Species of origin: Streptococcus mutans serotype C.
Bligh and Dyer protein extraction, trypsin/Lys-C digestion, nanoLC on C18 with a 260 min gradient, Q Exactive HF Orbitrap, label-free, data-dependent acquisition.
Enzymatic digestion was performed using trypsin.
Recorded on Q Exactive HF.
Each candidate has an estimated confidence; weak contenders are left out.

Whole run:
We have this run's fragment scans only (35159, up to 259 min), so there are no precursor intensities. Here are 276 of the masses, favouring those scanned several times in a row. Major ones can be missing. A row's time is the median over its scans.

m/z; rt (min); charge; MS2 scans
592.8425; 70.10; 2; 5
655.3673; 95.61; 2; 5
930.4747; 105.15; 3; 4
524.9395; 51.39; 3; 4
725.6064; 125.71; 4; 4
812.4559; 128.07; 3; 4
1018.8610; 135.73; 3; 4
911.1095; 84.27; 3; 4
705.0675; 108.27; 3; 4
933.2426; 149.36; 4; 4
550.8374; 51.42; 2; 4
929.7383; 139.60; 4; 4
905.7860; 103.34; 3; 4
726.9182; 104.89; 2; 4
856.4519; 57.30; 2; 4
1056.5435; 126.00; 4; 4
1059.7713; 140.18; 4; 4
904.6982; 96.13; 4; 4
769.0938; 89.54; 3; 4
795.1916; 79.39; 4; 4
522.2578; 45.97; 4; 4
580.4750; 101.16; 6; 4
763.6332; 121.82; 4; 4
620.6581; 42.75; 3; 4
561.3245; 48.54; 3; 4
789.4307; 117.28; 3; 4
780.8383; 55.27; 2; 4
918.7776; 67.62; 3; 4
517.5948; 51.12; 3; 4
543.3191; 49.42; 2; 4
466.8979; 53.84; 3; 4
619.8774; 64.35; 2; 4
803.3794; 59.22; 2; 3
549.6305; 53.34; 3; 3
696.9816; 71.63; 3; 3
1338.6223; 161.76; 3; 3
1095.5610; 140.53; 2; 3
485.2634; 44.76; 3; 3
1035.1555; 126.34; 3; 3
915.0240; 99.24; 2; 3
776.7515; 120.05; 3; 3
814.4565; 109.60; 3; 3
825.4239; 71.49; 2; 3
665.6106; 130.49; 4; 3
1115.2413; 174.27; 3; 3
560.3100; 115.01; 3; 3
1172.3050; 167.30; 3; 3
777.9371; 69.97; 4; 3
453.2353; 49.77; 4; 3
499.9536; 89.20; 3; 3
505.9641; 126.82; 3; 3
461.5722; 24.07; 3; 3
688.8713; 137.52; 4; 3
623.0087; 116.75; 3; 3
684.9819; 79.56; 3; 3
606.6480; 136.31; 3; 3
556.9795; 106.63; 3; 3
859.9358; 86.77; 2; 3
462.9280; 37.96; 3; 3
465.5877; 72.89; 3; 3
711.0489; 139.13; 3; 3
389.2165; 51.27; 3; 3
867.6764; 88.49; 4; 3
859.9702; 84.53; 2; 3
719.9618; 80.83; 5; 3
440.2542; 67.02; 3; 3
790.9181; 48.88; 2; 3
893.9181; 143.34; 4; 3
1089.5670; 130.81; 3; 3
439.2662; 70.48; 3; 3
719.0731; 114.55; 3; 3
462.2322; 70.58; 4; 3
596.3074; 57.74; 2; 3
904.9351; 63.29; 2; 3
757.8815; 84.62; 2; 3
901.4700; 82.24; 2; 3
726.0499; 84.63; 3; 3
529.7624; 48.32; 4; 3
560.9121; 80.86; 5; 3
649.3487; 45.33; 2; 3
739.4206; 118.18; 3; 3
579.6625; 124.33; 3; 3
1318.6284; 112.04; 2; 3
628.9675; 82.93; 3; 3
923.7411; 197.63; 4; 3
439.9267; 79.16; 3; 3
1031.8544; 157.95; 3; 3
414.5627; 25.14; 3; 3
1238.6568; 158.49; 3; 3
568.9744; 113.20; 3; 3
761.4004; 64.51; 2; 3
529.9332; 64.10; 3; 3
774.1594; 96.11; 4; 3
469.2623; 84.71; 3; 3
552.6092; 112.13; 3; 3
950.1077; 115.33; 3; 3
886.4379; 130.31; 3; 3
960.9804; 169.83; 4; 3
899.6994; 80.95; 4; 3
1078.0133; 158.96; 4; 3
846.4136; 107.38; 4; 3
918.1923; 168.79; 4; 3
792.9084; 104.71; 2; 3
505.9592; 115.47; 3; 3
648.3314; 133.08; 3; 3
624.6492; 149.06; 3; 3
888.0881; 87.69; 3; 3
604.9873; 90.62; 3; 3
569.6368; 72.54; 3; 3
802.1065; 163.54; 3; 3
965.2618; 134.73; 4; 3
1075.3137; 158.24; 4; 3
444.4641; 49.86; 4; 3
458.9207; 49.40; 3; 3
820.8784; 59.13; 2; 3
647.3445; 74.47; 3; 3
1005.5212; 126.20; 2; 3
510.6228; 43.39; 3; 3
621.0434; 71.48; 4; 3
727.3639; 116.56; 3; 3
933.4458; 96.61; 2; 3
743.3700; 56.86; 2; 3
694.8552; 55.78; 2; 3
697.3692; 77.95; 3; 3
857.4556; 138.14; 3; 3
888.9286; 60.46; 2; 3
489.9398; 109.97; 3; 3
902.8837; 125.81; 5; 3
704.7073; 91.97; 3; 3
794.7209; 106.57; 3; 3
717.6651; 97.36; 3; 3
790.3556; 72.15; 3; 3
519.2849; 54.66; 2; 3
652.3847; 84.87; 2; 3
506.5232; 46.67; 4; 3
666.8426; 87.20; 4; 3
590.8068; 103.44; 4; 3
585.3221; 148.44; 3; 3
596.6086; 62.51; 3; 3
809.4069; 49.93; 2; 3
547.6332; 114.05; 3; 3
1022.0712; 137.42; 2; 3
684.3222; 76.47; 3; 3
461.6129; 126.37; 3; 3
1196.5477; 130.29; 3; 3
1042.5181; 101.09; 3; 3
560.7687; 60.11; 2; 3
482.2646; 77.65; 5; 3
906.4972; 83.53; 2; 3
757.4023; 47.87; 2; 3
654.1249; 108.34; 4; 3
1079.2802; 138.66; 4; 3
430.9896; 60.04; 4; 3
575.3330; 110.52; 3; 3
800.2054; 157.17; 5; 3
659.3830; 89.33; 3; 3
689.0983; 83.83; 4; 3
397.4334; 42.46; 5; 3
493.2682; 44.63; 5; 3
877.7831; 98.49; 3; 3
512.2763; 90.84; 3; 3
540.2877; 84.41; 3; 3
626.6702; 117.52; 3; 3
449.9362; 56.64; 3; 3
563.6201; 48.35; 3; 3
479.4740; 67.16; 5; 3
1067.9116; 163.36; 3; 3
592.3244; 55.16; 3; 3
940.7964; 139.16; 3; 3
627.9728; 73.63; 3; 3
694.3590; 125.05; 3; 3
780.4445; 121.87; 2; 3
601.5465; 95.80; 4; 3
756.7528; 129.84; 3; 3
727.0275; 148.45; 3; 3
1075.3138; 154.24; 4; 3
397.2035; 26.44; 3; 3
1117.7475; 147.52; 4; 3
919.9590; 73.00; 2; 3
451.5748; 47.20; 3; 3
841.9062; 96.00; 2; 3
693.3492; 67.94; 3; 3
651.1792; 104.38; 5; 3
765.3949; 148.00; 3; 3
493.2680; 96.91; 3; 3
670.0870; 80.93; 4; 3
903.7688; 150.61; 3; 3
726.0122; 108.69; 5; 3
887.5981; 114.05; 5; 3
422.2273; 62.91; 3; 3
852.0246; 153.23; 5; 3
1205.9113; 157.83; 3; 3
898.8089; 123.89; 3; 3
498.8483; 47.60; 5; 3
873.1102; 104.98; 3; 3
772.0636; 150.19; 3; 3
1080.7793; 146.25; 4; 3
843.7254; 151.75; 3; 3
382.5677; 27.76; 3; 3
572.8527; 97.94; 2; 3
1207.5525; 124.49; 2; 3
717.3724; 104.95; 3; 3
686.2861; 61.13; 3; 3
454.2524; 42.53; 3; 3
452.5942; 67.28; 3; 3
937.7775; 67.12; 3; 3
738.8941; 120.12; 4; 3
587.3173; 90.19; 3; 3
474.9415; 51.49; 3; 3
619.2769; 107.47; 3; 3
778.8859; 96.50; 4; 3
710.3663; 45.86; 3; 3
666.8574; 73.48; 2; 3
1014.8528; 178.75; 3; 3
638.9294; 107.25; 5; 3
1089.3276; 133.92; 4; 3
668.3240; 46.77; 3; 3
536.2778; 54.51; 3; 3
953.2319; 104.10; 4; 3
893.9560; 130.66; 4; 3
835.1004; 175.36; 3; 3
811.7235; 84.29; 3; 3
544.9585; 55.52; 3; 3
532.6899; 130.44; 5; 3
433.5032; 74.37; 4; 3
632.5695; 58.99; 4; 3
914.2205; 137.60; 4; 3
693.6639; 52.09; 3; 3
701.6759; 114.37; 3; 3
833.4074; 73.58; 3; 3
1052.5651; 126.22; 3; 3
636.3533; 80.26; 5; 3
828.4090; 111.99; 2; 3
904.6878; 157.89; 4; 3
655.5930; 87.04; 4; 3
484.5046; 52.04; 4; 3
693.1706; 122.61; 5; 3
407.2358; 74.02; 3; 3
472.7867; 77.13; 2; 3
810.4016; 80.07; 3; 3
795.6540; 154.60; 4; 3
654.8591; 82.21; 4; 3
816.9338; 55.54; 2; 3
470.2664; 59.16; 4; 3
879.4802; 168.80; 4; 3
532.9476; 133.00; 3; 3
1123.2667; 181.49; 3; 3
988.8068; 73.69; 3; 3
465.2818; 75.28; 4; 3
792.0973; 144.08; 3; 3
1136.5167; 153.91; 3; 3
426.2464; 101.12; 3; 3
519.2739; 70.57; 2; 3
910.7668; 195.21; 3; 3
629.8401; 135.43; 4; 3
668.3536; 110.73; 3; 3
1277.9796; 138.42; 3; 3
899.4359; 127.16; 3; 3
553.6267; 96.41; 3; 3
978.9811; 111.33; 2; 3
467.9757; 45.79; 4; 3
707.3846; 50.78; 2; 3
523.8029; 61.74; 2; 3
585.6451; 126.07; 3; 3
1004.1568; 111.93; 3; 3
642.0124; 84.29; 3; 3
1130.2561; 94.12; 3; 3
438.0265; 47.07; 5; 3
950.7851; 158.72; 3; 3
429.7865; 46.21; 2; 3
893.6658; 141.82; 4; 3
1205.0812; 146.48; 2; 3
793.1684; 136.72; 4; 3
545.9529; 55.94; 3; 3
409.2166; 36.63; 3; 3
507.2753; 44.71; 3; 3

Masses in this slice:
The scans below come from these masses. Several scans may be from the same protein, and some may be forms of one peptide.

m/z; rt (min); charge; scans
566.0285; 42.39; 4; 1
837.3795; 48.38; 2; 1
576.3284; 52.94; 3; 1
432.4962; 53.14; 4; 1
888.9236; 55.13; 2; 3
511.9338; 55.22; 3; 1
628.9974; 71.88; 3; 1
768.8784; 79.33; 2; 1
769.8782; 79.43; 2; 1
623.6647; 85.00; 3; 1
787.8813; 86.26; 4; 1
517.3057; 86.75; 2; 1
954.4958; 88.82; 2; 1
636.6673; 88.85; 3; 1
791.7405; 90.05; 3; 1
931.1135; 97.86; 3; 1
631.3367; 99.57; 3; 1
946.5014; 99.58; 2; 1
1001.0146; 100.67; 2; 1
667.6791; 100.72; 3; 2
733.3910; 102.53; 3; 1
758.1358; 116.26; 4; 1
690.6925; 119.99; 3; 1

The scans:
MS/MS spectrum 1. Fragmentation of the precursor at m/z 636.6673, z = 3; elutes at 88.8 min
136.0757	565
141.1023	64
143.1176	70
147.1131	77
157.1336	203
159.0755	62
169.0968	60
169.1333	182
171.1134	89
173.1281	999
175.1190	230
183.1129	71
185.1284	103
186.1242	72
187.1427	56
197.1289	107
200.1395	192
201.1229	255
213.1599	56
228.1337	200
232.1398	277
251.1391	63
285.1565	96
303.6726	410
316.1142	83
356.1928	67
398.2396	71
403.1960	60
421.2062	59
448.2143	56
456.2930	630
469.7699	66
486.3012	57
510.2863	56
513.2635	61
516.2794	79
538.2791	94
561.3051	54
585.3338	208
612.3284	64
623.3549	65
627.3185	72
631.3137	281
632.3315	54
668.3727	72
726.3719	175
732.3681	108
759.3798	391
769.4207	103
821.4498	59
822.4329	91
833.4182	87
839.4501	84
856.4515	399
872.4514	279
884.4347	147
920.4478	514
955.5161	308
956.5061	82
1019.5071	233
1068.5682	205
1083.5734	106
Proposed peptide: SLYGLNLQVSTM(ox)EPALR
How sure: 99%
Could also be: none in contention
Assigned peaks:
- 175.1190: y1
- 456.2930: y4
- 585.3338: y5
- 732.3681: y6
- 833.4182: y7
- 920.4478: y8
- 1019.5071: y9
- 201.1229: b2
- 421.2062: b4
- 668.3727: y6-CH4SO
- 769.4207: y7-CH4SO
- 856.4515: y8-CH4SO
- 955.5161: y9-CH4SO
- 1083.5734: y10-CH4SO
- 183.1129: b2-H2O
- 403.1960: b4-H2O
- 516.2794: b5-H2O
- 631.3137: b6-NH3
- 872.4514: b8-NH3
- 173.1281: a2
- 141.1023: int PA-CO
- 143.1176: int GL-CO
- 157.1336: int AL-CO
- 169.0968: int PA
- 171.1134: int GL
- 185.1284: int AL
- 200.1395: int LN-CO
- 228.1337: int LN
- 285.1565: int GLN
- 356.1928: int NLQ
- 398.2396: int GLNL
- 448.2143: int YGLN
- 136.0757: Imm-Y

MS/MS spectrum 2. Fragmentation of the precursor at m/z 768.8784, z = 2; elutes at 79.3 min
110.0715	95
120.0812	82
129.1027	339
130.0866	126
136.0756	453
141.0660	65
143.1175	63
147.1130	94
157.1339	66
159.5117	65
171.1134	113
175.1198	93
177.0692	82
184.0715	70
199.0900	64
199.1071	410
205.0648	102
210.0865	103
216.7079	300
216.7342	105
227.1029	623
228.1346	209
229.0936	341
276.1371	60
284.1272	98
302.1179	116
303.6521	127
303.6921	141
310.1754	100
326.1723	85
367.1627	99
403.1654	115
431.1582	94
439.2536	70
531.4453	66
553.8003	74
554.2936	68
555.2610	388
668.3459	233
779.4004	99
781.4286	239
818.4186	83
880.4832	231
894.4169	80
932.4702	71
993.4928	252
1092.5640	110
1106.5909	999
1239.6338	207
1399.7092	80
Proposed peptide: M(ox)GPEPEVLINMYK
How sure: 99%
Could also be: none in contention
Assigned peaks:
- 147.1130: y1
- 310.1754: y2
- 555.2610: y4
- 668.3459: y5
- 781.4286: y6
- 1106.5909: y9
- 553.8003: y9(2+)
- 205.0648: b2
- 302.1179: b3
- 431.1582: b4
- 129.1027: y1-H2O
- 130.0866: y1-NH3
- 141.0660: b2-CH4SO
- 367.1627: b4-CH4SO
- 177.0692: a2
- 403.1654: a4
- 326.1723: int PEV
- 439.2536: int PEVL
- 136.0756: Imm-Y

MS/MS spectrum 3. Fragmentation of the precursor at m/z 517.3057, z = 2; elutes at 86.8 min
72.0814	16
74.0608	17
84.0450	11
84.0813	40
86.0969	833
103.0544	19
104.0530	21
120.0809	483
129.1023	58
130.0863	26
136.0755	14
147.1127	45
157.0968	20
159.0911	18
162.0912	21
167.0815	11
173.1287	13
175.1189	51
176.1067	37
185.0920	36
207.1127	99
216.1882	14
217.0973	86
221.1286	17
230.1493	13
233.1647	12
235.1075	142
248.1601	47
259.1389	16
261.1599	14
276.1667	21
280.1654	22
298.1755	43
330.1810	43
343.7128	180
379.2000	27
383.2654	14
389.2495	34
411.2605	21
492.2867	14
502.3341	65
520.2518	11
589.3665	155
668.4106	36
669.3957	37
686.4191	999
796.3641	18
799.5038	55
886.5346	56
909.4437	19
Proposed peptide: FSIPSLLTR
How sure: 99%
Could also be: none in contention
Assigned peaks:
- 175.1189: y1
- 276.1667: y2
- 389.2495: y3
- 502.3341: y4
- 589.3665: y5
- 686.4191: y6
- 343.7128: y6(2+)
- 799.5038: y7
- 886.5346: y8
- 235.1075: b2
- 259.1389: y2-NH3
- 668.4106: y6-H2O
- 669.3957: y6-NH3
- 217.0973: b2-H2O
- 330.1810: b3-H2O
- 207.1127: a2
- 157.0968: int PS-CO
- 167.0815: int PS-H2O
- 185.0920: int PS
- 280.1654: int SIP-H2O
- 298.1755: int SIP
- 411.2605: int IPSL
- 74.0608: Imm-T
- 86.0969: Imm-L/I
- 120.0809: Imm-F
Probable co-eluting peptide: FTDRFELFIMTK, 3+, precursor 516.60. Ions: y1 147.1127, y2 248.1601, y3 379.2000, y4 492.2867, b4 520.2518, b6 796.3641, b7 909.4437

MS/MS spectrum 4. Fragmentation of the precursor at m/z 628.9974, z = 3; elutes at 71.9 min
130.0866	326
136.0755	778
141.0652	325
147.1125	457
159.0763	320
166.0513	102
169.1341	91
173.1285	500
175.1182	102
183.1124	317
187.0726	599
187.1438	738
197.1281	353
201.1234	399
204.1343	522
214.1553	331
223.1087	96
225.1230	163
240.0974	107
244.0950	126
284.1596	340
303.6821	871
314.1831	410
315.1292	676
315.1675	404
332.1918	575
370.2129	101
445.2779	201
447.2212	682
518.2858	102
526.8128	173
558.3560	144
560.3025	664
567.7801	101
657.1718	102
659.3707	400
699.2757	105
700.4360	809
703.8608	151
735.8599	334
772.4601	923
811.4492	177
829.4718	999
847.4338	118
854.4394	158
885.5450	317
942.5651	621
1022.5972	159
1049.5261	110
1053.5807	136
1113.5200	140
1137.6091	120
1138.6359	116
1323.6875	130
Proposed peptide: ISTIM(ox)DADHILVLDQGK
How sure: 99%
Could also be: none in contention
Assigned peaks:
- 147.1125: y1
- 204.1343: y2
- 332.1918: y3
- 447.2212: y4
- 560.3025: y5
- 659.3707: y6
- 772.4601: y7
- 885.5450: y8
- 1022.5972: y9
- 1137.6091: y10
- 1323.6875: y12
- 735.8599: y13(2+)
- 201.1234: b2
- 1113.5200: b10
- 130.0866: y1-NH3
- 314.1831: y3-H2O
- 315.1675: y3-NH3
- 703.8608: y13-CH4SO(2+)
- 183.1124: b2-H2O
- 284.1596: b3-H2O
- 1049.5261: b10-CH4SO
- 173.1285: a2
Probable co-eluting peptide: GEQLEAAINALK, 2+, precursor 628.85. Ions: b2 187.0726, b3 315.1292, y4 445.2779, y5 558.3560, y7 700.4360, y8 829.4718, y9 942.5651

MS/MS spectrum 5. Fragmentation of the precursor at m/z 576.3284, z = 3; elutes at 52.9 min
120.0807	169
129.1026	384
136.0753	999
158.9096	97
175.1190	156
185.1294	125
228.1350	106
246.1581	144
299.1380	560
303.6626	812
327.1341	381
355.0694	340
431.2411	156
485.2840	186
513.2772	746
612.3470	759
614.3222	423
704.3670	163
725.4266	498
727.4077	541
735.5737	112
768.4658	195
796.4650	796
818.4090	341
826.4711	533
Proposed peptide: RINEVLALNSSVHFK
How sure: 90%
Could also be: none in contention
Assigned peaks:
- 431.2411: y3
- 704.3670: y6
- 818.4090: y7
- 513.2772: b4
- 612.3470: b5
- 725.4266: b6
- 796.4650: b7
- 129.1026: y1-H2O
- 768.4658: a7
- 120.0807: Imm-F
Probable co-eluting peptide: YYVIEVNPR, 2+, precursor 576.81. Ions: y1 175.1190, b2 327.1341, y4 485.2840, y5 614.3222, y6 727.4077, y7 826.4711

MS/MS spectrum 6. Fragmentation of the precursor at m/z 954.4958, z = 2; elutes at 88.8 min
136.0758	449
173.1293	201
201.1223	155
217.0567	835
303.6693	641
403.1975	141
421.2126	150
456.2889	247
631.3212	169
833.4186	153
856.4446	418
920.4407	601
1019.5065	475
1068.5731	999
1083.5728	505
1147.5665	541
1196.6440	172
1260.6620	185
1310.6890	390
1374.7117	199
Same neutral mass as scan 1, in a different charge state and at about the same time. The peaks in common include that scan's b2, b4, y4, y7, y8 and y9.
Proposed peptide: SLYGLNLQVSTM(ox)EPALR
How sure: 99%
Could also be: none in contention
Assigned peaks:
- 456.2889: y4
- 833.4186: y7
- 920.4407: y8
- 1019.5065: y9
- 1147.5665: y10
- 1260.6620: y11
- 1374.7117: y12
- 201.1223: b2
- 421.2126: b4
- 856.4446: y8-CH4SO
- 1083.5728: y10-CH4SO
- 403.1975: b4-H2O
- 631.3212: b6-NH3
- 173.1293: a2
- 136.0758: Imm-Y

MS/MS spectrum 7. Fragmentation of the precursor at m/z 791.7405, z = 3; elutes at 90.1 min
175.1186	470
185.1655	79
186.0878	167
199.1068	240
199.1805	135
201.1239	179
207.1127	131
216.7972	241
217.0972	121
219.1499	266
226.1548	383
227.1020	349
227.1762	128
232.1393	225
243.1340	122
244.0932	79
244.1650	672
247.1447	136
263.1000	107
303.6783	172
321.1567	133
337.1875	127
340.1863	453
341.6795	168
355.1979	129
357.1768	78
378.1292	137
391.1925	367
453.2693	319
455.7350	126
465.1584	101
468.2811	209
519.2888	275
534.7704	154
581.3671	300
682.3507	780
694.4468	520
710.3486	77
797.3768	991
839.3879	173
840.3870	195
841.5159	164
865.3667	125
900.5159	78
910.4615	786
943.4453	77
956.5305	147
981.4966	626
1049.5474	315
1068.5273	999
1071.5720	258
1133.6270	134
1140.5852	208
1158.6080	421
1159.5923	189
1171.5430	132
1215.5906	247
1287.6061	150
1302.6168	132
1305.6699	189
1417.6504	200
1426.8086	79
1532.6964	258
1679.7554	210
Proposed peptide: KPEILIFDDSFSALDYKTDR
How sure: 99%
Could also be: none in contention
Assigned peaks:
- 175.1186: y1
- 391.1925: y3
- 519.2888: y4
- 682.3507: y5
- 341.6795: y5(2+)
- 797.3768: y6
- 910.4615: y7
- 455.7350: y7(2+)
- 981.4966: y8
- 1068.5273: y9
- 534.7704: y9(2+)
- 1215.5906: y10
- 1302.6168: y11
- 1417.6504: y12
- 1532.6964: y13
- 1679.7554: y14
- 840.3870: y14(2+)
- 226.1548: b2
- 355.1979: b3
- 468.2811: b4
- 581.3671: b5
- 694.4468: b6
- 841.5159: b7
- 1071.5720: b9
- 1158.6080: b10
- 1305.6699: b11
- 337.1875: b3-H2O
- 1140.5852: b10-H2O
- 199.1068: int PE-CO
- 199.1805: int IL-CO
- 227.1020: int PE
- 227.1762: int IL
- 243.1340: int EI
- 263.1000: int FD
- 340.1863: int PEI
- 378.1292: int FDD
- 453.2693: int PEIL
- 465.1584: int FDDS

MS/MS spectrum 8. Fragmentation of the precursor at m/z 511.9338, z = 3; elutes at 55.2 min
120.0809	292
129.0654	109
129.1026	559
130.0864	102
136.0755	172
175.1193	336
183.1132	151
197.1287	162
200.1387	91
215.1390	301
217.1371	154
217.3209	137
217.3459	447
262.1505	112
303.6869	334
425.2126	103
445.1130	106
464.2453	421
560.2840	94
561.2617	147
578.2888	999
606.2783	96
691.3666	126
Proposed peptide: QVQSLTDALNSTTR
How sure: 90%
Could also be: none in contention
Assigned peaks:
- 175.1193: y1
- 464.2453: y4
- 578.2888: y5
- 691.3666: y6
- 560.2840: y5-H2O
- 561.2617: y5-NH3
- 425.2126: b4-H2O
- 200.1387: a2
- 197.1287: int LT-H2O
- 215.1390: int LT

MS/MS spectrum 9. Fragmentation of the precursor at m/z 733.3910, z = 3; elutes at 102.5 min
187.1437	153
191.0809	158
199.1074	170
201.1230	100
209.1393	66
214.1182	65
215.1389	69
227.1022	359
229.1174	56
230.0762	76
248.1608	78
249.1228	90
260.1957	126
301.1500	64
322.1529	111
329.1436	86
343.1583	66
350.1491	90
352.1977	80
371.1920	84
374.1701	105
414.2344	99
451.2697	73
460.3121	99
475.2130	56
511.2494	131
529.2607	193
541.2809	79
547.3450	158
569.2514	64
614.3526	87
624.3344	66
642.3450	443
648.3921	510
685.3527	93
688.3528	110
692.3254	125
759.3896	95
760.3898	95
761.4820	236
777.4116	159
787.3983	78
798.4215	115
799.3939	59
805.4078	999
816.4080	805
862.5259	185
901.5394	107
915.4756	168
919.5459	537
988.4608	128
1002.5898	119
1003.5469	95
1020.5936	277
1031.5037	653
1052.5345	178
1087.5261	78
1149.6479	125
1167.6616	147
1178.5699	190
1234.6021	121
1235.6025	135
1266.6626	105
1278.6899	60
Proposed peptide: KGDIDIYPEFTGTITSSLLK
How sure: 99%
Could also be: none in contention
Assigned peaks:
- 260.1957: y2
- 187.1437: y3(2+)
- 460.3121: y4
- 547.3450: y5
- 648.3921: y6
- 761.4820: y7
- 862.5259: y8
- 919.5459: y9
- 1020.5936: y10
- 1167.6616: y11
- 301.1500: b3
- 414.2344: b4
- 529.2607: b5
- 642.3450: b6
- 805.4078: b7
- 1031.5037: b9
- 1178.5699: b10
- 901.5394: y9-H2O
- 451.2697: y9-H2O(2+)
- 1002.5898: y10-H2O
- 1149.6479: y11-H2O
- 1278.6899: y12-H2O
- 199.1074: b4-NH3(2+)
- 511.2494: b5-H2O
- 624.3344: b6-H2O
- 787.3983: b7-H2O
- 614.3526: a6
- 777.4116: a7
- 201.1230: int SL
- 215.1389: int TI
- 227.1022: int PE
- 229.1174: int DI
- 249.1228: int FT
- 374.1701: int PEF
Probable co-eluting peptide: VNDLKDIFENSDYITIHVPLNDETK, 4+, precursor 733.87. Ions: b2 214.1182, y2 248.1608, b3 329.1436, b6 685.3527, y7 816.4080, y8 915.4756, y9 1052.5345, y11 1266.6626

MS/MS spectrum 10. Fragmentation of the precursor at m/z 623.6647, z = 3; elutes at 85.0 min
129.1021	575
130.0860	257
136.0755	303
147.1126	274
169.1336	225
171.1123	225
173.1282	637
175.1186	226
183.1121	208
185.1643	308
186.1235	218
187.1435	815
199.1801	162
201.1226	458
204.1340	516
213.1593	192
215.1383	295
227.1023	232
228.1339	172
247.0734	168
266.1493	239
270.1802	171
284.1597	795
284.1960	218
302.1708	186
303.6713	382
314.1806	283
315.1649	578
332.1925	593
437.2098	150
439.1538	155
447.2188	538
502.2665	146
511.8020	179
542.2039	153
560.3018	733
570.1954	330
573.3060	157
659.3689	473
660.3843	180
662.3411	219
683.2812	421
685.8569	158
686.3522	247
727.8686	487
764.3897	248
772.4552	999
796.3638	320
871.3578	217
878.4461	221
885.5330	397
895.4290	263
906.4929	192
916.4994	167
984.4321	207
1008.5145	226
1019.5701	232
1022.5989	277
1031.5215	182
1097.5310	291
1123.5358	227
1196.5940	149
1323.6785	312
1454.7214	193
Compared with scan 4, this peptide measures about 16.00 Da lighter. Recurring here: scan 4's y3, y4, y5, y6, y7, y8, y9 and y12. Shifted by that mass, divided by the ion's charge: that scan's b10 to 1097.5310, y13(2+) to 727.8686.
Proposed peptide: ISTIMDADHILVLDQGK
How sure: 99%
Could also be: none in contention
Assigned peaks:
- 147.1126: y1
- 204.1340: y2
- 332.1925: y3
- 447.2188: y4
- 560.3018: y5
- 659.3689: y6
- 772.4552: y7
- 885.5330: y8
- 1022.5989: y9
- 511.8020: y9(2+)
- 1323.6785: y12
- 662.3411: y12(2+)
- 1454.7214: y13
- 727.8686: y13(2+)
- 878.4461: y16(2+)
- 201.1226: b2
- 302.1708: b3
- 984.4321: b9
- 1097.5310: b10
- 129.1021: y1-H2O
- 130.0860: y1-NH3
- 186.1235: y2-H2O
- 314.1806: y3-H2O
- 315.1649: y3-NH3
- 183.1121: b2-H2O
- 284.1597: b3-H2O
- 173.1282: a2
- 185.1643: int LV-CO
- 187.1435: int TI-CO
- 213.1593: int LV
- 215.1383: int TI
- 247.0734: int MD
- 437.2098: int ADHI
- 439.1538: int DADH

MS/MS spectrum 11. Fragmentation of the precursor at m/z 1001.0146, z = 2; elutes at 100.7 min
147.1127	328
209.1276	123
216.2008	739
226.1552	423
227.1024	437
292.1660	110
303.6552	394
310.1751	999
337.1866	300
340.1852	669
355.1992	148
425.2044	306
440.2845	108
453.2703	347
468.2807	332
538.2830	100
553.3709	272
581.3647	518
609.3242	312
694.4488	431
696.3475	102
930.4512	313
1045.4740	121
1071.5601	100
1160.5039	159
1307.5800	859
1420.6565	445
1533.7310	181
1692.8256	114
Relative to scan 7, this peptide measures about 372.19 Da lighter. The peaks in common include that scan's b2, b3, b4, b5, b6 and b9. Moved by the same mass: that scan's y7 to 538.2830 (y4 here), y8 to 609.3242 (y5 here), y9 to 696.3475 (y6 here), y11 to 930.4512 (y8 here), y12 to 1045.4740 (y9 here).
Proposed peptide: KPEILIFDDSFSALDYK
How sure: 98%
Could also be: none in contention
Assigned peaks:
- 147.1127: y1
- 310.1751: y2
- 425.2044: y3
- 538.2830: y4
- 609.3242: y5
- 696.3475: y6
- 930.4512: y8
- 1045.4740: y9
- 1160.5039: y10
- 1307.5800: y11
- 1420.6565: y12
- 1533.7310: y13
- 226.1552: b2
- 355.1992: b3
- 468.2807: b4
- 581.3647: b5
- 694.4488: b6
- 1071.5601: b9
- 292.1660: y2-H2O
- 209.1276: b2-NH3
- 337.1866: b3-H2O
- 440.2845: a4
- 553.3709: a5
- 227.1024: int PE
- 340.1852: int PEI
- 453.2703: int PEIL

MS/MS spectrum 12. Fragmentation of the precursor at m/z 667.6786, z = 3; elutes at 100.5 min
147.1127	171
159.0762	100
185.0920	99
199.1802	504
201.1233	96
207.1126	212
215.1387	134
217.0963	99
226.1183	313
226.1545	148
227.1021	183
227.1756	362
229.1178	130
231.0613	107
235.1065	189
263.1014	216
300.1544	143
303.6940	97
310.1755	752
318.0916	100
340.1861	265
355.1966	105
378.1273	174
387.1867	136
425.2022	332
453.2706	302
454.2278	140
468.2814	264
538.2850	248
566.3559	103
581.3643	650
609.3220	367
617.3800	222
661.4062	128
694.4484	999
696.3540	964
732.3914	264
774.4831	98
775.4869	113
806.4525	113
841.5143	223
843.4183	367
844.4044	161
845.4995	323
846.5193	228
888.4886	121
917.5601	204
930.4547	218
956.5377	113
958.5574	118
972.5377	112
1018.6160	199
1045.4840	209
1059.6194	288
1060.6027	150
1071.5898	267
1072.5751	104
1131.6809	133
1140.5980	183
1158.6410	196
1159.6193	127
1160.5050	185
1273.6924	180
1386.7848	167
The same neutral mass as scan 11, at another charge and at about the same time. The peaks in common include scan 11's y2, y3, y4, y5, y6, y8, y9 and y10.
Proposed peptide: KPEILIFDDSFSALDYK
How sure: 99%
Could also be: none in contention
Assigned peaks:
- 147.1127: y1
- 310.1755: y2
- 425.2022: y3
- 538.2850: y4
- 609.3220: y5
- 696.3540: y6
- 843.4183: y7
- 930.4547: y8
- 1045.4840: y9
- 1160.5050: y10
- 226.1545: b2
- 355.1966: b3
- 468.2814: b4
- 581.3643: b5
- 694.4484: b6
- 841.5143: b7
- 956.5377: b8
- 1140.5980: b10-H2O
- 159.0762: int SA
- 199.1802: int IL-CO
- 201.1233: int LD-CO
- 207.1126: int SF-CO
- 217.0963: int SF-H2O
- 227.1021: int PE
- 227.1756: int IL
- 229.1178: int LD
- 231.0613: int DD
- 235.1065: int SF
- 263.1014: int FD
- 300.1544: int ALD
- 318.0916: int DDS
- 340.1861: int PEI
- 378.1273: int FDD
- 387.1867: int SALD
- 453.2706: int PEIL
- 566.3559: int PEILI

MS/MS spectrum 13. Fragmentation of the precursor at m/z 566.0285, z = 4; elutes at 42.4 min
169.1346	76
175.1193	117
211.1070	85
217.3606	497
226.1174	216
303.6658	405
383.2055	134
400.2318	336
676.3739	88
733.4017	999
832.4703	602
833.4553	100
Proposed peptide: VQDYSHDDLNNKVGYIPQR
How sure: 90%
Could also be: none in contention
Assigned peaks:
- 175.1193: y1
- 400.2318: y3
- 676.3739: y5
- 733.4017: y6
- 832.4703: y7
- 383.2055: y3-NH3
- 211.1070: b2-NH3
- 226.1174: int PQ

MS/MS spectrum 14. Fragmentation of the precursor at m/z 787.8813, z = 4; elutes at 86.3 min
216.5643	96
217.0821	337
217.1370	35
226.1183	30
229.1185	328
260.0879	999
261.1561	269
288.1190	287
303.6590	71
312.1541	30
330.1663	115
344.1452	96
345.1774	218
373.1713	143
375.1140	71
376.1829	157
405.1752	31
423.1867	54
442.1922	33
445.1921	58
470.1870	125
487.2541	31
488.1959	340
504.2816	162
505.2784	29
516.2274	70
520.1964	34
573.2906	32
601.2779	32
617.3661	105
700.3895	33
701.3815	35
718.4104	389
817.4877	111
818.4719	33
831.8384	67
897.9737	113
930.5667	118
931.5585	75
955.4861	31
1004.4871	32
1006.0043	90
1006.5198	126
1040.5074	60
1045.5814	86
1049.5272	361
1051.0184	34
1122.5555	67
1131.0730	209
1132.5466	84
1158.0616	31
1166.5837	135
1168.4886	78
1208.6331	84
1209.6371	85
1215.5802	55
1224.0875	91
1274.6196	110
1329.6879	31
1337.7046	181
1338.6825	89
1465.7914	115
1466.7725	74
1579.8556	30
Proposed peptide: SGDIDITDAYSTDSEIKEYDLVTLKDNK
How sure: 99%
Could also be: none in contention
Assigned peaks:
- 261.1561: y2
- 376.1829: y3
- 504.2816: y4
- 617.3661: y5
- 718.4104: y6
- 817.4877: y7
- 930.5667: y8
- 1045.5814: y9
- 1208.6331: y10
- 1337.7046: y11
- 1465.7914: y12
- 897.9737: y15(2+)
- 955.4861: y16(2+)
- 1006.0043: y17(2+)
- 1049.5272: y18(2+)
- 1131.0730: y19(2+)
- 1166.5837: y20(2+)
- 1224.0875: y21(2+)
- 1274.6196: y22(2+)
- 260.0879: b3
- 373.1713: b4
- 488.1959: b5
- 601.2779: b6
- 487.2541: y4-NH3
- 700.3895: y6-H2O
- 701.3815: y6-NH3
- 1040.5074: y18-H2O(2+)
- 1122.5555: y19-NH3(2+)
- 1158.0616: y20-NH3(2+)
- 1215.5802: y21-NH3(2+)
- 470.1870: b5-H2O
- 345.1774: a4
- 573.2906: a6
- 217.0821: int TD
- 229.1185: int DI
- 288.1190: int TDA
- 312.1541: int DIT-H2O
- 330.1663: int DIT
- 344.1452: int DID
- 423.1867: int AYST
- 445.1921: int DITD
- 1209.6371: y10 isotope

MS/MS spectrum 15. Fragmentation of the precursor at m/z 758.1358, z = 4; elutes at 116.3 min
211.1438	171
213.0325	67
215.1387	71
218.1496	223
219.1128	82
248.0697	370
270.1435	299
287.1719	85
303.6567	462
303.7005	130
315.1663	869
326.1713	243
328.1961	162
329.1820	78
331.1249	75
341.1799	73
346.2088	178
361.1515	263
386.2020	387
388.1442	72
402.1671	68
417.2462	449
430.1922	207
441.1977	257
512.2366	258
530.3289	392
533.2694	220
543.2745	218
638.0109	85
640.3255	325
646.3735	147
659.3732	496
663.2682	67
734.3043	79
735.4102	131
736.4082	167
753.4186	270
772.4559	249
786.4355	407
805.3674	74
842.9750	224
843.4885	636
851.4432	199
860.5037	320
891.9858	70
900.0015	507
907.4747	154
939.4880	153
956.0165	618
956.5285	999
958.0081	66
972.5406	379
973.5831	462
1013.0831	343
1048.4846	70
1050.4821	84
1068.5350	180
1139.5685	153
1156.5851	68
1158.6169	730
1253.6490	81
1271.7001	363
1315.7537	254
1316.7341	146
Proposed peptide: SNIAFGQSDQAPLDDAKIWEALELAQAK
How sure: 99%
Could also be: none in contention
Assigned peaks:
- 218.1496: y2
- 346.2088: y3
- 417.2462: y4
- 530.3289: y5
- 659.3732: y6
- 772.4559: y7
- 843.4885: y8
- 972.5406: y9
- 1158.6169: y10
- 1271.7001: y11
- 956.0165: y17(2+)
- 1156.5851: y21(2+)
- 315.1663: b3
- 386.2020: b4
- 533.2694: b5
- 328.1961: y3-H2O
- 329.1820: y3-NH3
- 287.1719: a3
- 211.1438: int PL
- 219.1128: int AF
- 326.1713: int PLD
- 331.1249: int QSD
- 388.1442: int GQSD
- 430.1922: int DDAK
- 441.1977: int PLDD
- 512.2366: int PLDDA
- 640.3255: int PLDDAK

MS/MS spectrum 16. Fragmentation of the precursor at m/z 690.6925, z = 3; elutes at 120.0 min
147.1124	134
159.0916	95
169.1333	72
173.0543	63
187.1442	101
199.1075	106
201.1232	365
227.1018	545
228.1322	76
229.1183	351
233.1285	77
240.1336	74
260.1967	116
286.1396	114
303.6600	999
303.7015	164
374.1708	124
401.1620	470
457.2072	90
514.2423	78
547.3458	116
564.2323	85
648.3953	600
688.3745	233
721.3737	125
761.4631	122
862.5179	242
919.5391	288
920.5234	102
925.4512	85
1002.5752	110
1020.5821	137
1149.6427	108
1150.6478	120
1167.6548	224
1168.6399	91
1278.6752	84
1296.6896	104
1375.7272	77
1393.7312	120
Compared with scan 9, this peptide measures about 128.10 Da lighter. The peaks in common include that scan's y2, y3(2+), y5, y6, y8, y9, y10 and y11. Shifted by that mass: scan 9's b3 to 173.0543 (b2 here), b4 to 286.1396 (b3 here), b5 to 401.1620 (b4 here), b6 to 514.2423 (b5 here).
Proposed peptide: GDIDIYPEFTGTITSSLLK
How sure: 99%
Could also be: none in contention
Assigned peaks:
- 147.1124: y1
- 260.1967: y2
- 187.1442: y3(2+)
- 547.3458: y5
- 648.3953: y6
- 761.4631: y7
- 862.5179: y8
- 919.5391: y9
- 1020.5821: y10
- 1167.6548: y11
- 1296.6896: y12
- 1393.7312: y13
- 173.0543: b2
- 286.1396: b3
- 401.1620: b4
- 514.2423: b5
- 1002.5752: y10-H2O
- 1149.6427: y11-H2O
- 1150.6478: y11-NH3
- 1278.6752: y12-H2O
- 1375.7272: y13-H2O
- 688.3745: y13-H2O(2+)
- 199.1075: int PE-CO
- 201.1232: int SL
- 227.1018: int PE
- 229.1183: int DI
- 374.1708: int PEF

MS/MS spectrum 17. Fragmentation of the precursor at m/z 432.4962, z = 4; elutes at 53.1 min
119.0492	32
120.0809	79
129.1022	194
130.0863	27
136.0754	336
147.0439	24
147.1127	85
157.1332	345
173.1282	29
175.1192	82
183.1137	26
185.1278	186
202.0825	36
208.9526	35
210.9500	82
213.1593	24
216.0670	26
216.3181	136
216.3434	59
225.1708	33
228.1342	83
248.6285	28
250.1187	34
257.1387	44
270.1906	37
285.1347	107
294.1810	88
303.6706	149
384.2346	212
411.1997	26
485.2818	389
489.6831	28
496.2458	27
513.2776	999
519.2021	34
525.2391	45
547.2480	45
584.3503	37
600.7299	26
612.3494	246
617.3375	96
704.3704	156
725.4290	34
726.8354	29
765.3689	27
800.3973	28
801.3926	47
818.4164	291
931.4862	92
The same neutral mass as scan 5, at another charge and at about the same time. Recurring here: that scan's b4, b5, b6, y6 and y7.
Proposed peptide: RINEVLALNSSVHFK
How sure: 99%
Could also be: none in contention
Assigned peaks:
- 147.1127: y1
- 294.1810: y2
- 617.3375: y5
- 704.3704: y6
- 818.4164: y7
- 931.4862: y8
- 270.1906: b2
- 384.2346: b3
- 513.2776: b4
- 257.1387: b4(2+)
- 612.3494: b5
- 725.4290: b6
- 129.1022: y1-H2O
- 130.0863: y1-NH3
- 800.3973: y7-H2O
- 801.3926: y7-NH3
- 496.2458: b4-NH3
- 248.6285: b4-NH3(2+)
- 485.2818: a4
- 584.3503: a5
- 157.1332: int LA-CO
- 185.1278: int LA
- 202.0825: int NS
- 213.1593: int VL
- 228.1342: int IN
- 285.1347: int HF
- 411.1997: int SSVH
- 120.0809: Imm-F

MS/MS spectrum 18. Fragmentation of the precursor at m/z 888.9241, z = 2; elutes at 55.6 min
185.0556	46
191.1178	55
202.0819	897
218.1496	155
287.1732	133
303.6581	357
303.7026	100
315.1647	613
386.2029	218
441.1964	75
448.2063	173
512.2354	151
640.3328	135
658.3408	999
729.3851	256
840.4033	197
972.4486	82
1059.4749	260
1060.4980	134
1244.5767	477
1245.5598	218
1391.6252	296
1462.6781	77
Relative to scan 15, the neutral mass is about 1252.68 Da lighter. Shared peaks include that scan's b3, b4 and y2.
Proposed peptide: SNIAFGQSDQAPLDDAK
How sure: 99%
Could also be: none in contention
Assigned peaks:
- 218.1496: y2
- 448.2063: y4
- 658.3408: y6
- 729.3851: y7
- 972.4486: y9
- 1059.4749: y10
- 1244.5767: y12
- 1391.6252: y13
- 1462.6781: y14
- 202.0819: b2
- 315.1647: b3
- 386.2029: b4
- 640.3328: y6-H2O
- 840.4033: y8-NH3
- 185.0556: b2-NH3
- 287.1732: a3
- 441.1964: int PLDD
- 512.2354: int PLDDA

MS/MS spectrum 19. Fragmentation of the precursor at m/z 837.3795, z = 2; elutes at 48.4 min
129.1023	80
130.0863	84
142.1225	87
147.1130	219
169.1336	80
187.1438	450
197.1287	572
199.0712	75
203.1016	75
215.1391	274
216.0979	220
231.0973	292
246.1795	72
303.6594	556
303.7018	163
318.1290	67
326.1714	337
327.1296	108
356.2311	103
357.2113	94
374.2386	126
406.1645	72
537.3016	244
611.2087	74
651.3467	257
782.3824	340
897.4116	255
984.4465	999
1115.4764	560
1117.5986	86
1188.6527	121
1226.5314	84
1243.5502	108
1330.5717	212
Proposed peptide: ITESQMSDMNYQVK
How sure: 99%
Could also be: none in contention
Assigned peaks:
- 147.1130: y1
- 246.1795: y2
- 374.2386: y3
- 537.3016: y4
- 651.3467: y5
- 782.3824: y6
- 897.4116: y7
- 984.4465: y8
- 1115.4764: y9
- 1243.5502: y10
- 1330.5717: y11
- 215.1391: b2
- 129.1023: y1-H2O
- 130.0863: y1-NH3
- 356.2311: y3-H2O
- 357.2113: y3-NH3
- 1226.5314: y10-NH3
- 197.1287: b2-H2O
- 326.1714: b3-H2O
- 187.1438: a2
- 203.1016: int TE-CO
- 216.0979: int SQ
- 231.0973: int TE
- 318.1290: int TES

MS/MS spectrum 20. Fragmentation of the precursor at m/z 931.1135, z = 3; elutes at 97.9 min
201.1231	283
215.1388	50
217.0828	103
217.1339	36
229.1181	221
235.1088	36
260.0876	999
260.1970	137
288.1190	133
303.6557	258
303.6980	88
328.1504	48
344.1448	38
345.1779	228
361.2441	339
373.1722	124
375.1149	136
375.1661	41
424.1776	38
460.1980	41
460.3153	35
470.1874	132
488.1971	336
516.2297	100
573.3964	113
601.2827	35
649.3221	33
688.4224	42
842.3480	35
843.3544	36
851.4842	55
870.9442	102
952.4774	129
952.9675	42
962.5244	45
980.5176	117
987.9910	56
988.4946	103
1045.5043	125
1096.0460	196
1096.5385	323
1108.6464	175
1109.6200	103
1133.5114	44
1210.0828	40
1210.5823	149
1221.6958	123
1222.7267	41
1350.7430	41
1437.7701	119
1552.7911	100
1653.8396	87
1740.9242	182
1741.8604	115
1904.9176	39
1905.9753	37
Relative to scan 14, this peptide measures about 357.18 Da lighter. Shared peaks include scan 14's b3, b4, b5 and b6. Moved by the same mass, divided by the ion's charge: scan 14's y7 to 460.3153 (y4 here), y8 to 573.3964 (y5 here), y11 to 980.5176 (y8 here), y18(2+) to 870.9442 (y15(2+) here), y19(2+) to 952.4774 (y16(2+) here).
Proposed peptide: SGDIDITDAYSTDSEIKEYDLVTLK
How sure: 90%
Could also be: none in contention
Assigned peaks:
- 260.1970: y2
- 361.2441: y3
- 460.3153: y4
- 573.3964: y5
- 688.4224: y6
- 851.4842: y7
- 980.5176: y8
- 1108.6464: y9
- 1221.6958: y10
- 1350.7430: y11
- 1437.7701: y12
- 1552.7911: y13
- 1653.8396: y14
- 1740.9242: y15
- 870.9442: y15(2+)
- 952.4774: y16(2+)
- 987.9910: y17(2+)
- 1045.5043: y18(2+)
- 1096.0460: y19(2+)
- 1210.0828: y21(2+)
- 260.0876: b3
- 373.1722: b4
- 488.1971: b5
- 601.2827: b6
- 962.5244: y8-H2O
- 470.1874: b5-H2O
- 345.1779: a4
- 201.1231: int VT
- 215.1388: int IT
- 217.0828: int TD
- 229.1181: int DI
- 235.1088: int AY
- 288.1190: int TDA
- 344.1448: int DID
- 988.4946: y17(2+) isotope
- 1096.5385: y19(2+) isotope

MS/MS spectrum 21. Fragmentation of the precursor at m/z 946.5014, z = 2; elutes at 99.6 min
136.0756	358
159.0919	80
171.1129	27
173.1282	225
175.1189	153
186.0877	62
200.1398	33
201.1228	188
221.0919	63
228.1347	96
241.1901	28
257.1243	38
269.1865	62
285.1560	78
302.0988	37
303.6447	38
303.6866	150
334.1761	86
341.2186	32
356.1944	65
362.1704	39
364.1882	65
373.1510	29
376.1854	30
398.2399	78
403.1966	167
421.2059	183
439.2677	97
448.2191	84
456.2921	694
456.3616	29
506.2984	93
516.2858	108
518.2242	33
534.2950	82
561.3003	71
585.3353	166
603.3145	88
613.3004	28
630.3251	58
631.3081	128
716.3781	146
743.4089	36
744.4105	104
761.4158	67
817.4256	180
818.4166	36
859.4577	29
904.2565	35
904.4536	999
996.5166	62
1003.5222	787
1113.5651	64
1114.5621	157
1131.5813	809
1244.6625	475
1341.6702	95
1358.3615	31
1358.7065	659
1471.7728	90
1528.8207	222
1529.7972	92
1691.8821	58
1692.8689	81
Relative to scan 6, this peptide measures about 15.99 Da lighter. Shared peaks include that scan's b2, b4 and y4. Shifted by that mass: scan 6's y7 to 817.4256, y8 to 904.4536, y9 to 1003.5222, y10 to 1131.5813, y11 to 1244.6625.
Proposed peptide: SLYGLNLQVSTMEPALR
How sure: 99%
Could also be: none in contention
Assigned peaks:
- 175.1189: y1
- 456.2921: y4
- 585.3353: y5
- 716.3781: y6
- 817.4256: y7
- 904.4536: y8
- 1003.5222: y9
- 1131.5813: y10
- 1244.6625: y11
- 1358.7065: y12
- 1471.7728: y13
- 1528.8207: y14
- 1691.8821: y15
- 201.1228: b2
- 364.1882: b3
- 421.2059: b4
- 534.2950: b5
- 761.4158: b7
- 439.2677: y4-NH3
- 1113.5651: y10-H2O
- 1114.5621: y10-NH3
- 1341.6702: y12-NH3
- 403.1966: b4-H2O
- 516.2858: b5-H2O
- 630.3251: b6-H2O
- 631.3081: b6-NH3
- 743.4089: b7-H2O
- 173.1282: a2
- 506.2984: a5
- 171.1129: int GL
- 200.1398: int LN-CO
- 221.0919: int YG
- 228.1347: int LN
- 285.1560: int GLN
- 334.1761: int LYG
- 341.2186: int LNL
- 356.1944: int NLQ
- 398.2399: int GLNL
- 448.2191: int YGLN
- 136.0756: Imm-Y

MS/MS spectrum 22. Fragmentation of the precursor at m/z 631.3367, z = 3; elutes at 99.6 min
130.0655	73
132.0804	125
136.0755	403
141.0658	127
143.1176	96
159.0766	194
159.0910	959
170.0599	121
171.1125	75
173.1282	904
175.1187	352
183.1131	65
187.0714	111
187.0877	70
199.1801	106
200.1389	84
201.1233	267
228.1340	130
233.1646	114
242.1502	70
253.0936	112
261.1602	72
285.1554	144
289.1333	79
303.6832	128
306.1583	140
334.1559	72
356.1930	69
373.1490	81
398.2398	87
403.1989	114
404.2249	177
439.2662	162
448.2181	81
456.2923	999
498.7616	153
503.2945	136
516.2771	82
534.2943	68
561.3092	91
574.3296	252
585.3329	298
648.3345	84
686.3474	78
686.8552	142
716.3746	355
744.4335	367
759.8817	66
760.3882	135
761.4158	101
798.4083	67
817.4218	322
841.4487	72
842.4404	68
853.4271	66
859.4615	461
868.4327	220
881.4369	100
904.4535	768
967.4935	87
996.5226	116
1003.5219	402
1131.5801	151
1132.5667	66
Same neutral mass as scan 21, in a different charge state and at about the same time. Shared peaks include that scan's y1, y4, y5, y6, y7, y8, y9 and y10.
Proposed peptide: SLYGLNLQVSTMEPALR
How sure: 99%
Could also be: none in contention
Assigned peaks:
- 175.1187: y1
- 456.2923: y4
- 585.3329: y5
- 716.3746: y6
- 817.4218: y7
- 904.4535: y8
- 1003.5219: y9
- 1131.5801: y10
- 201.1233: b2
- 534.2943: b5
- 648.3345: b6
- 761.4158: b7
- 439.2662: y4-NH3
- 183.1131: b2-H2O
- 403.1989: b4-H2O
- 516.2771: b5-H2O
- 173.1282: a2
- 143.1176: int GL-CO
- 171.1125: int GL
- 200.1389: int LN-CO
- 228.1340: int LN
- 242.1502: int LQ
- 285.1554: int GLN
- 356.1930: int NLQ
- 398.2398: int GLNL
- 448.2181: int YGLN
- 136.0755: Imm-Y

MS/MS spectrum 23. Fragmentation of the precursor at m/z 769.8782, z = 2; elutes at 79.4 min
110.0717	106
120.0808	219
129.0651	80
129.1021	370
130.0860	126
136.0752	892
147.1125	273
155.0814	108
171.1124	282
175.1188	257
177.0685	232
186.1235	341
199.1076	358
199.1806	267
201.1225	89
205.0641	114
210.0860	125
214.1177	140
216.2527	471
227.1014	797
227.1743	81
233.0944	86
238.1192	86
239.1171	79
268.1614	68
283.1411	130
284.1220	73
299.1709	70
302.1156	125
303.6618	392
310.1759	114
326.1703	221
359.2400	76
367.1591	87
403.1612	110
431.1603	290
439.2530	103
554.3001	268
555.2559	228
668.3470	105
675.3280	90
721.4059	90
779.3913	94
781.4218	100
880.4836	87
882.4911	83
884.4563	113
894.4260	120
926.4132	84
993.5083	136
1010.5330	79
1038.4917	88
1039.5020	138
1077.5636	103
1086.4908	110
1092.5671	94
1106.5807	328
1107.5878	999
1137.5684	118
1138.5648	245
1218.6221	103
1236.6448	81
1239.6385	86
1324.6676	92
Proposed peptide: M(ox)GPEPEVLINMYK picked at isotope +2
How sure: 99%
Could also be: none in contention
Assigned peaks:
- 147.1125: y1
- 310.1759: y2
- 555.2559: y4
- 668.3470: y5
- 781.4218: y6
- 880.4836: y7
- 1106.5807: y9
- 205.0641: b2
- 302.1156: b3
- 431.1603: b4
- 129.1021: y1-H2O
- 130.0860: y1-NH3
- 1218.6221: y10-NH3
- 238.1192: b3-CH4SO
- 367.1591: b4-CH4SO
- 177.0685: a2
- 403.1612: a4
- 284.1220: int GPE
- 326.1703: int PEV
- 439.2530: int PEVL
- 136.0752: Imm-Y
- 1107.5878: y9 isotope

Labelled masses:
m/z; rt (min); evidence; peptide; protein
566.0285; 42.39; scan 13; VQDYSHDDLNNKVGYIPQR; ABC transporter, ATP-binding protein (Q8DUK5)
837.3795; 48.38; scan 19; ITESQMSDMNYQVK; a variant or close relative of opuBc
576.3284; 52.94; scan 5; RINEVLALNSSVHFK; ABC transporter, ATP-binding protein (Q8DUK5)
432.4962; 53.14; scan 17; RINEVLALNSSVHFK; ABC transporter, ATP-binding protein (Q8DUK5)
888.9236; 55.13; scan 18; SNIAFGQSDQAPLDDAK; ABC transporter, ATP-binding protein (Q8DUK5)
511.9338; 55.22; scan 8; QVQSLTDALNSTTR; ABC transporter, ATP-binding protein (Q8DUK5)
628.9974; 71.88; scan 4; ISTIM(ox)DADHILVLDQGK; ABC transporter, ATP-binding protein (Q8DUK5)
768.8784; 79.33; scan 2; M(ox)GPEPEVLINMYK; opuBc
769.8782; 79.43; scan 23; M(ox)GPEPEVLINMYK picked at isotope +2; opuBc
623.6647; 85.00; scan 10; ISTIMDADHILVLDQGK; ABC transporter, ATP-binding protein (Q8DUK5)
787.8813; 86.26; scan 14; SGDIDITDAYSTDSEIKEYDLVTLKDNK; opuBc
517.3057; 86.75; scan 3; FSIPSLLTR; ABC transporter, ATP-binding protein (Q8DUK5)
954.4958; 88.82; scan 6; SLYGLNLQVSTM(ox)EPALR; opuBc
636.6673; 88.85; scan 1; SLYGLNLQVSTM(ox)EPALR; opuBc
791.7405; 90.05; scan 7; KPEILIFDDSFSALDYKTDR; ABC transporter, ATP-binding protein (Q8DUK5)
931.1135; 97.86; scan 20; SGDIDITDAYSTDSEIKEYDLVTLK; opuBc
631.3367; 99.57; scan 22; SLYGLNLQVSTMEPALR; opuBc
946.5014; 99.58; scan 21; SLYGLNLQVSTMEPALR; opuBc
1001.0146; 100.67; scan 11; KPEILIFDDSFSALDYK; ABC transporter, ATP-binding protein (Q8DUK5)
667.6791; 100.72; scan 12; KPEILIFDDSFSALDYK; ABC transporter, ATP-binding protein (Q8DUK5)
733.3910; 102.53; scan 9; KGDIDIYPEFTGTITSSLLK; opuBc
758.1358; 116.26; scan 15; SNIAFGQSDQAPLDDAKIWEALELAQAK; ABC transporter, ATP-binding protein (Q8DUK5)
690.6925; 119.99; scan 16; GDIDIYPEFTGTITSSLLK; opuBc

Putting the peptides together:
- Scans 1, 2, 6, 9, 14, 16, 19, 20, 21, 22 and 23: 7 peptides of Choline ABC transporter, osmoprotectant binding protein (opuBc, Q8DU55) or of its close relatives.
- Scans 3, 4, 5, 7, 8, 10, 11, 12, 13, 15, 17 and 18: 9 peptides of ABC transporter, ATP-binding protein (SMU_922, Q8DUK5). These scans cover residues 109-117, 185-198, 324-338, 416-434, 444-471, 509-528 and 550-566 of its 600 residues.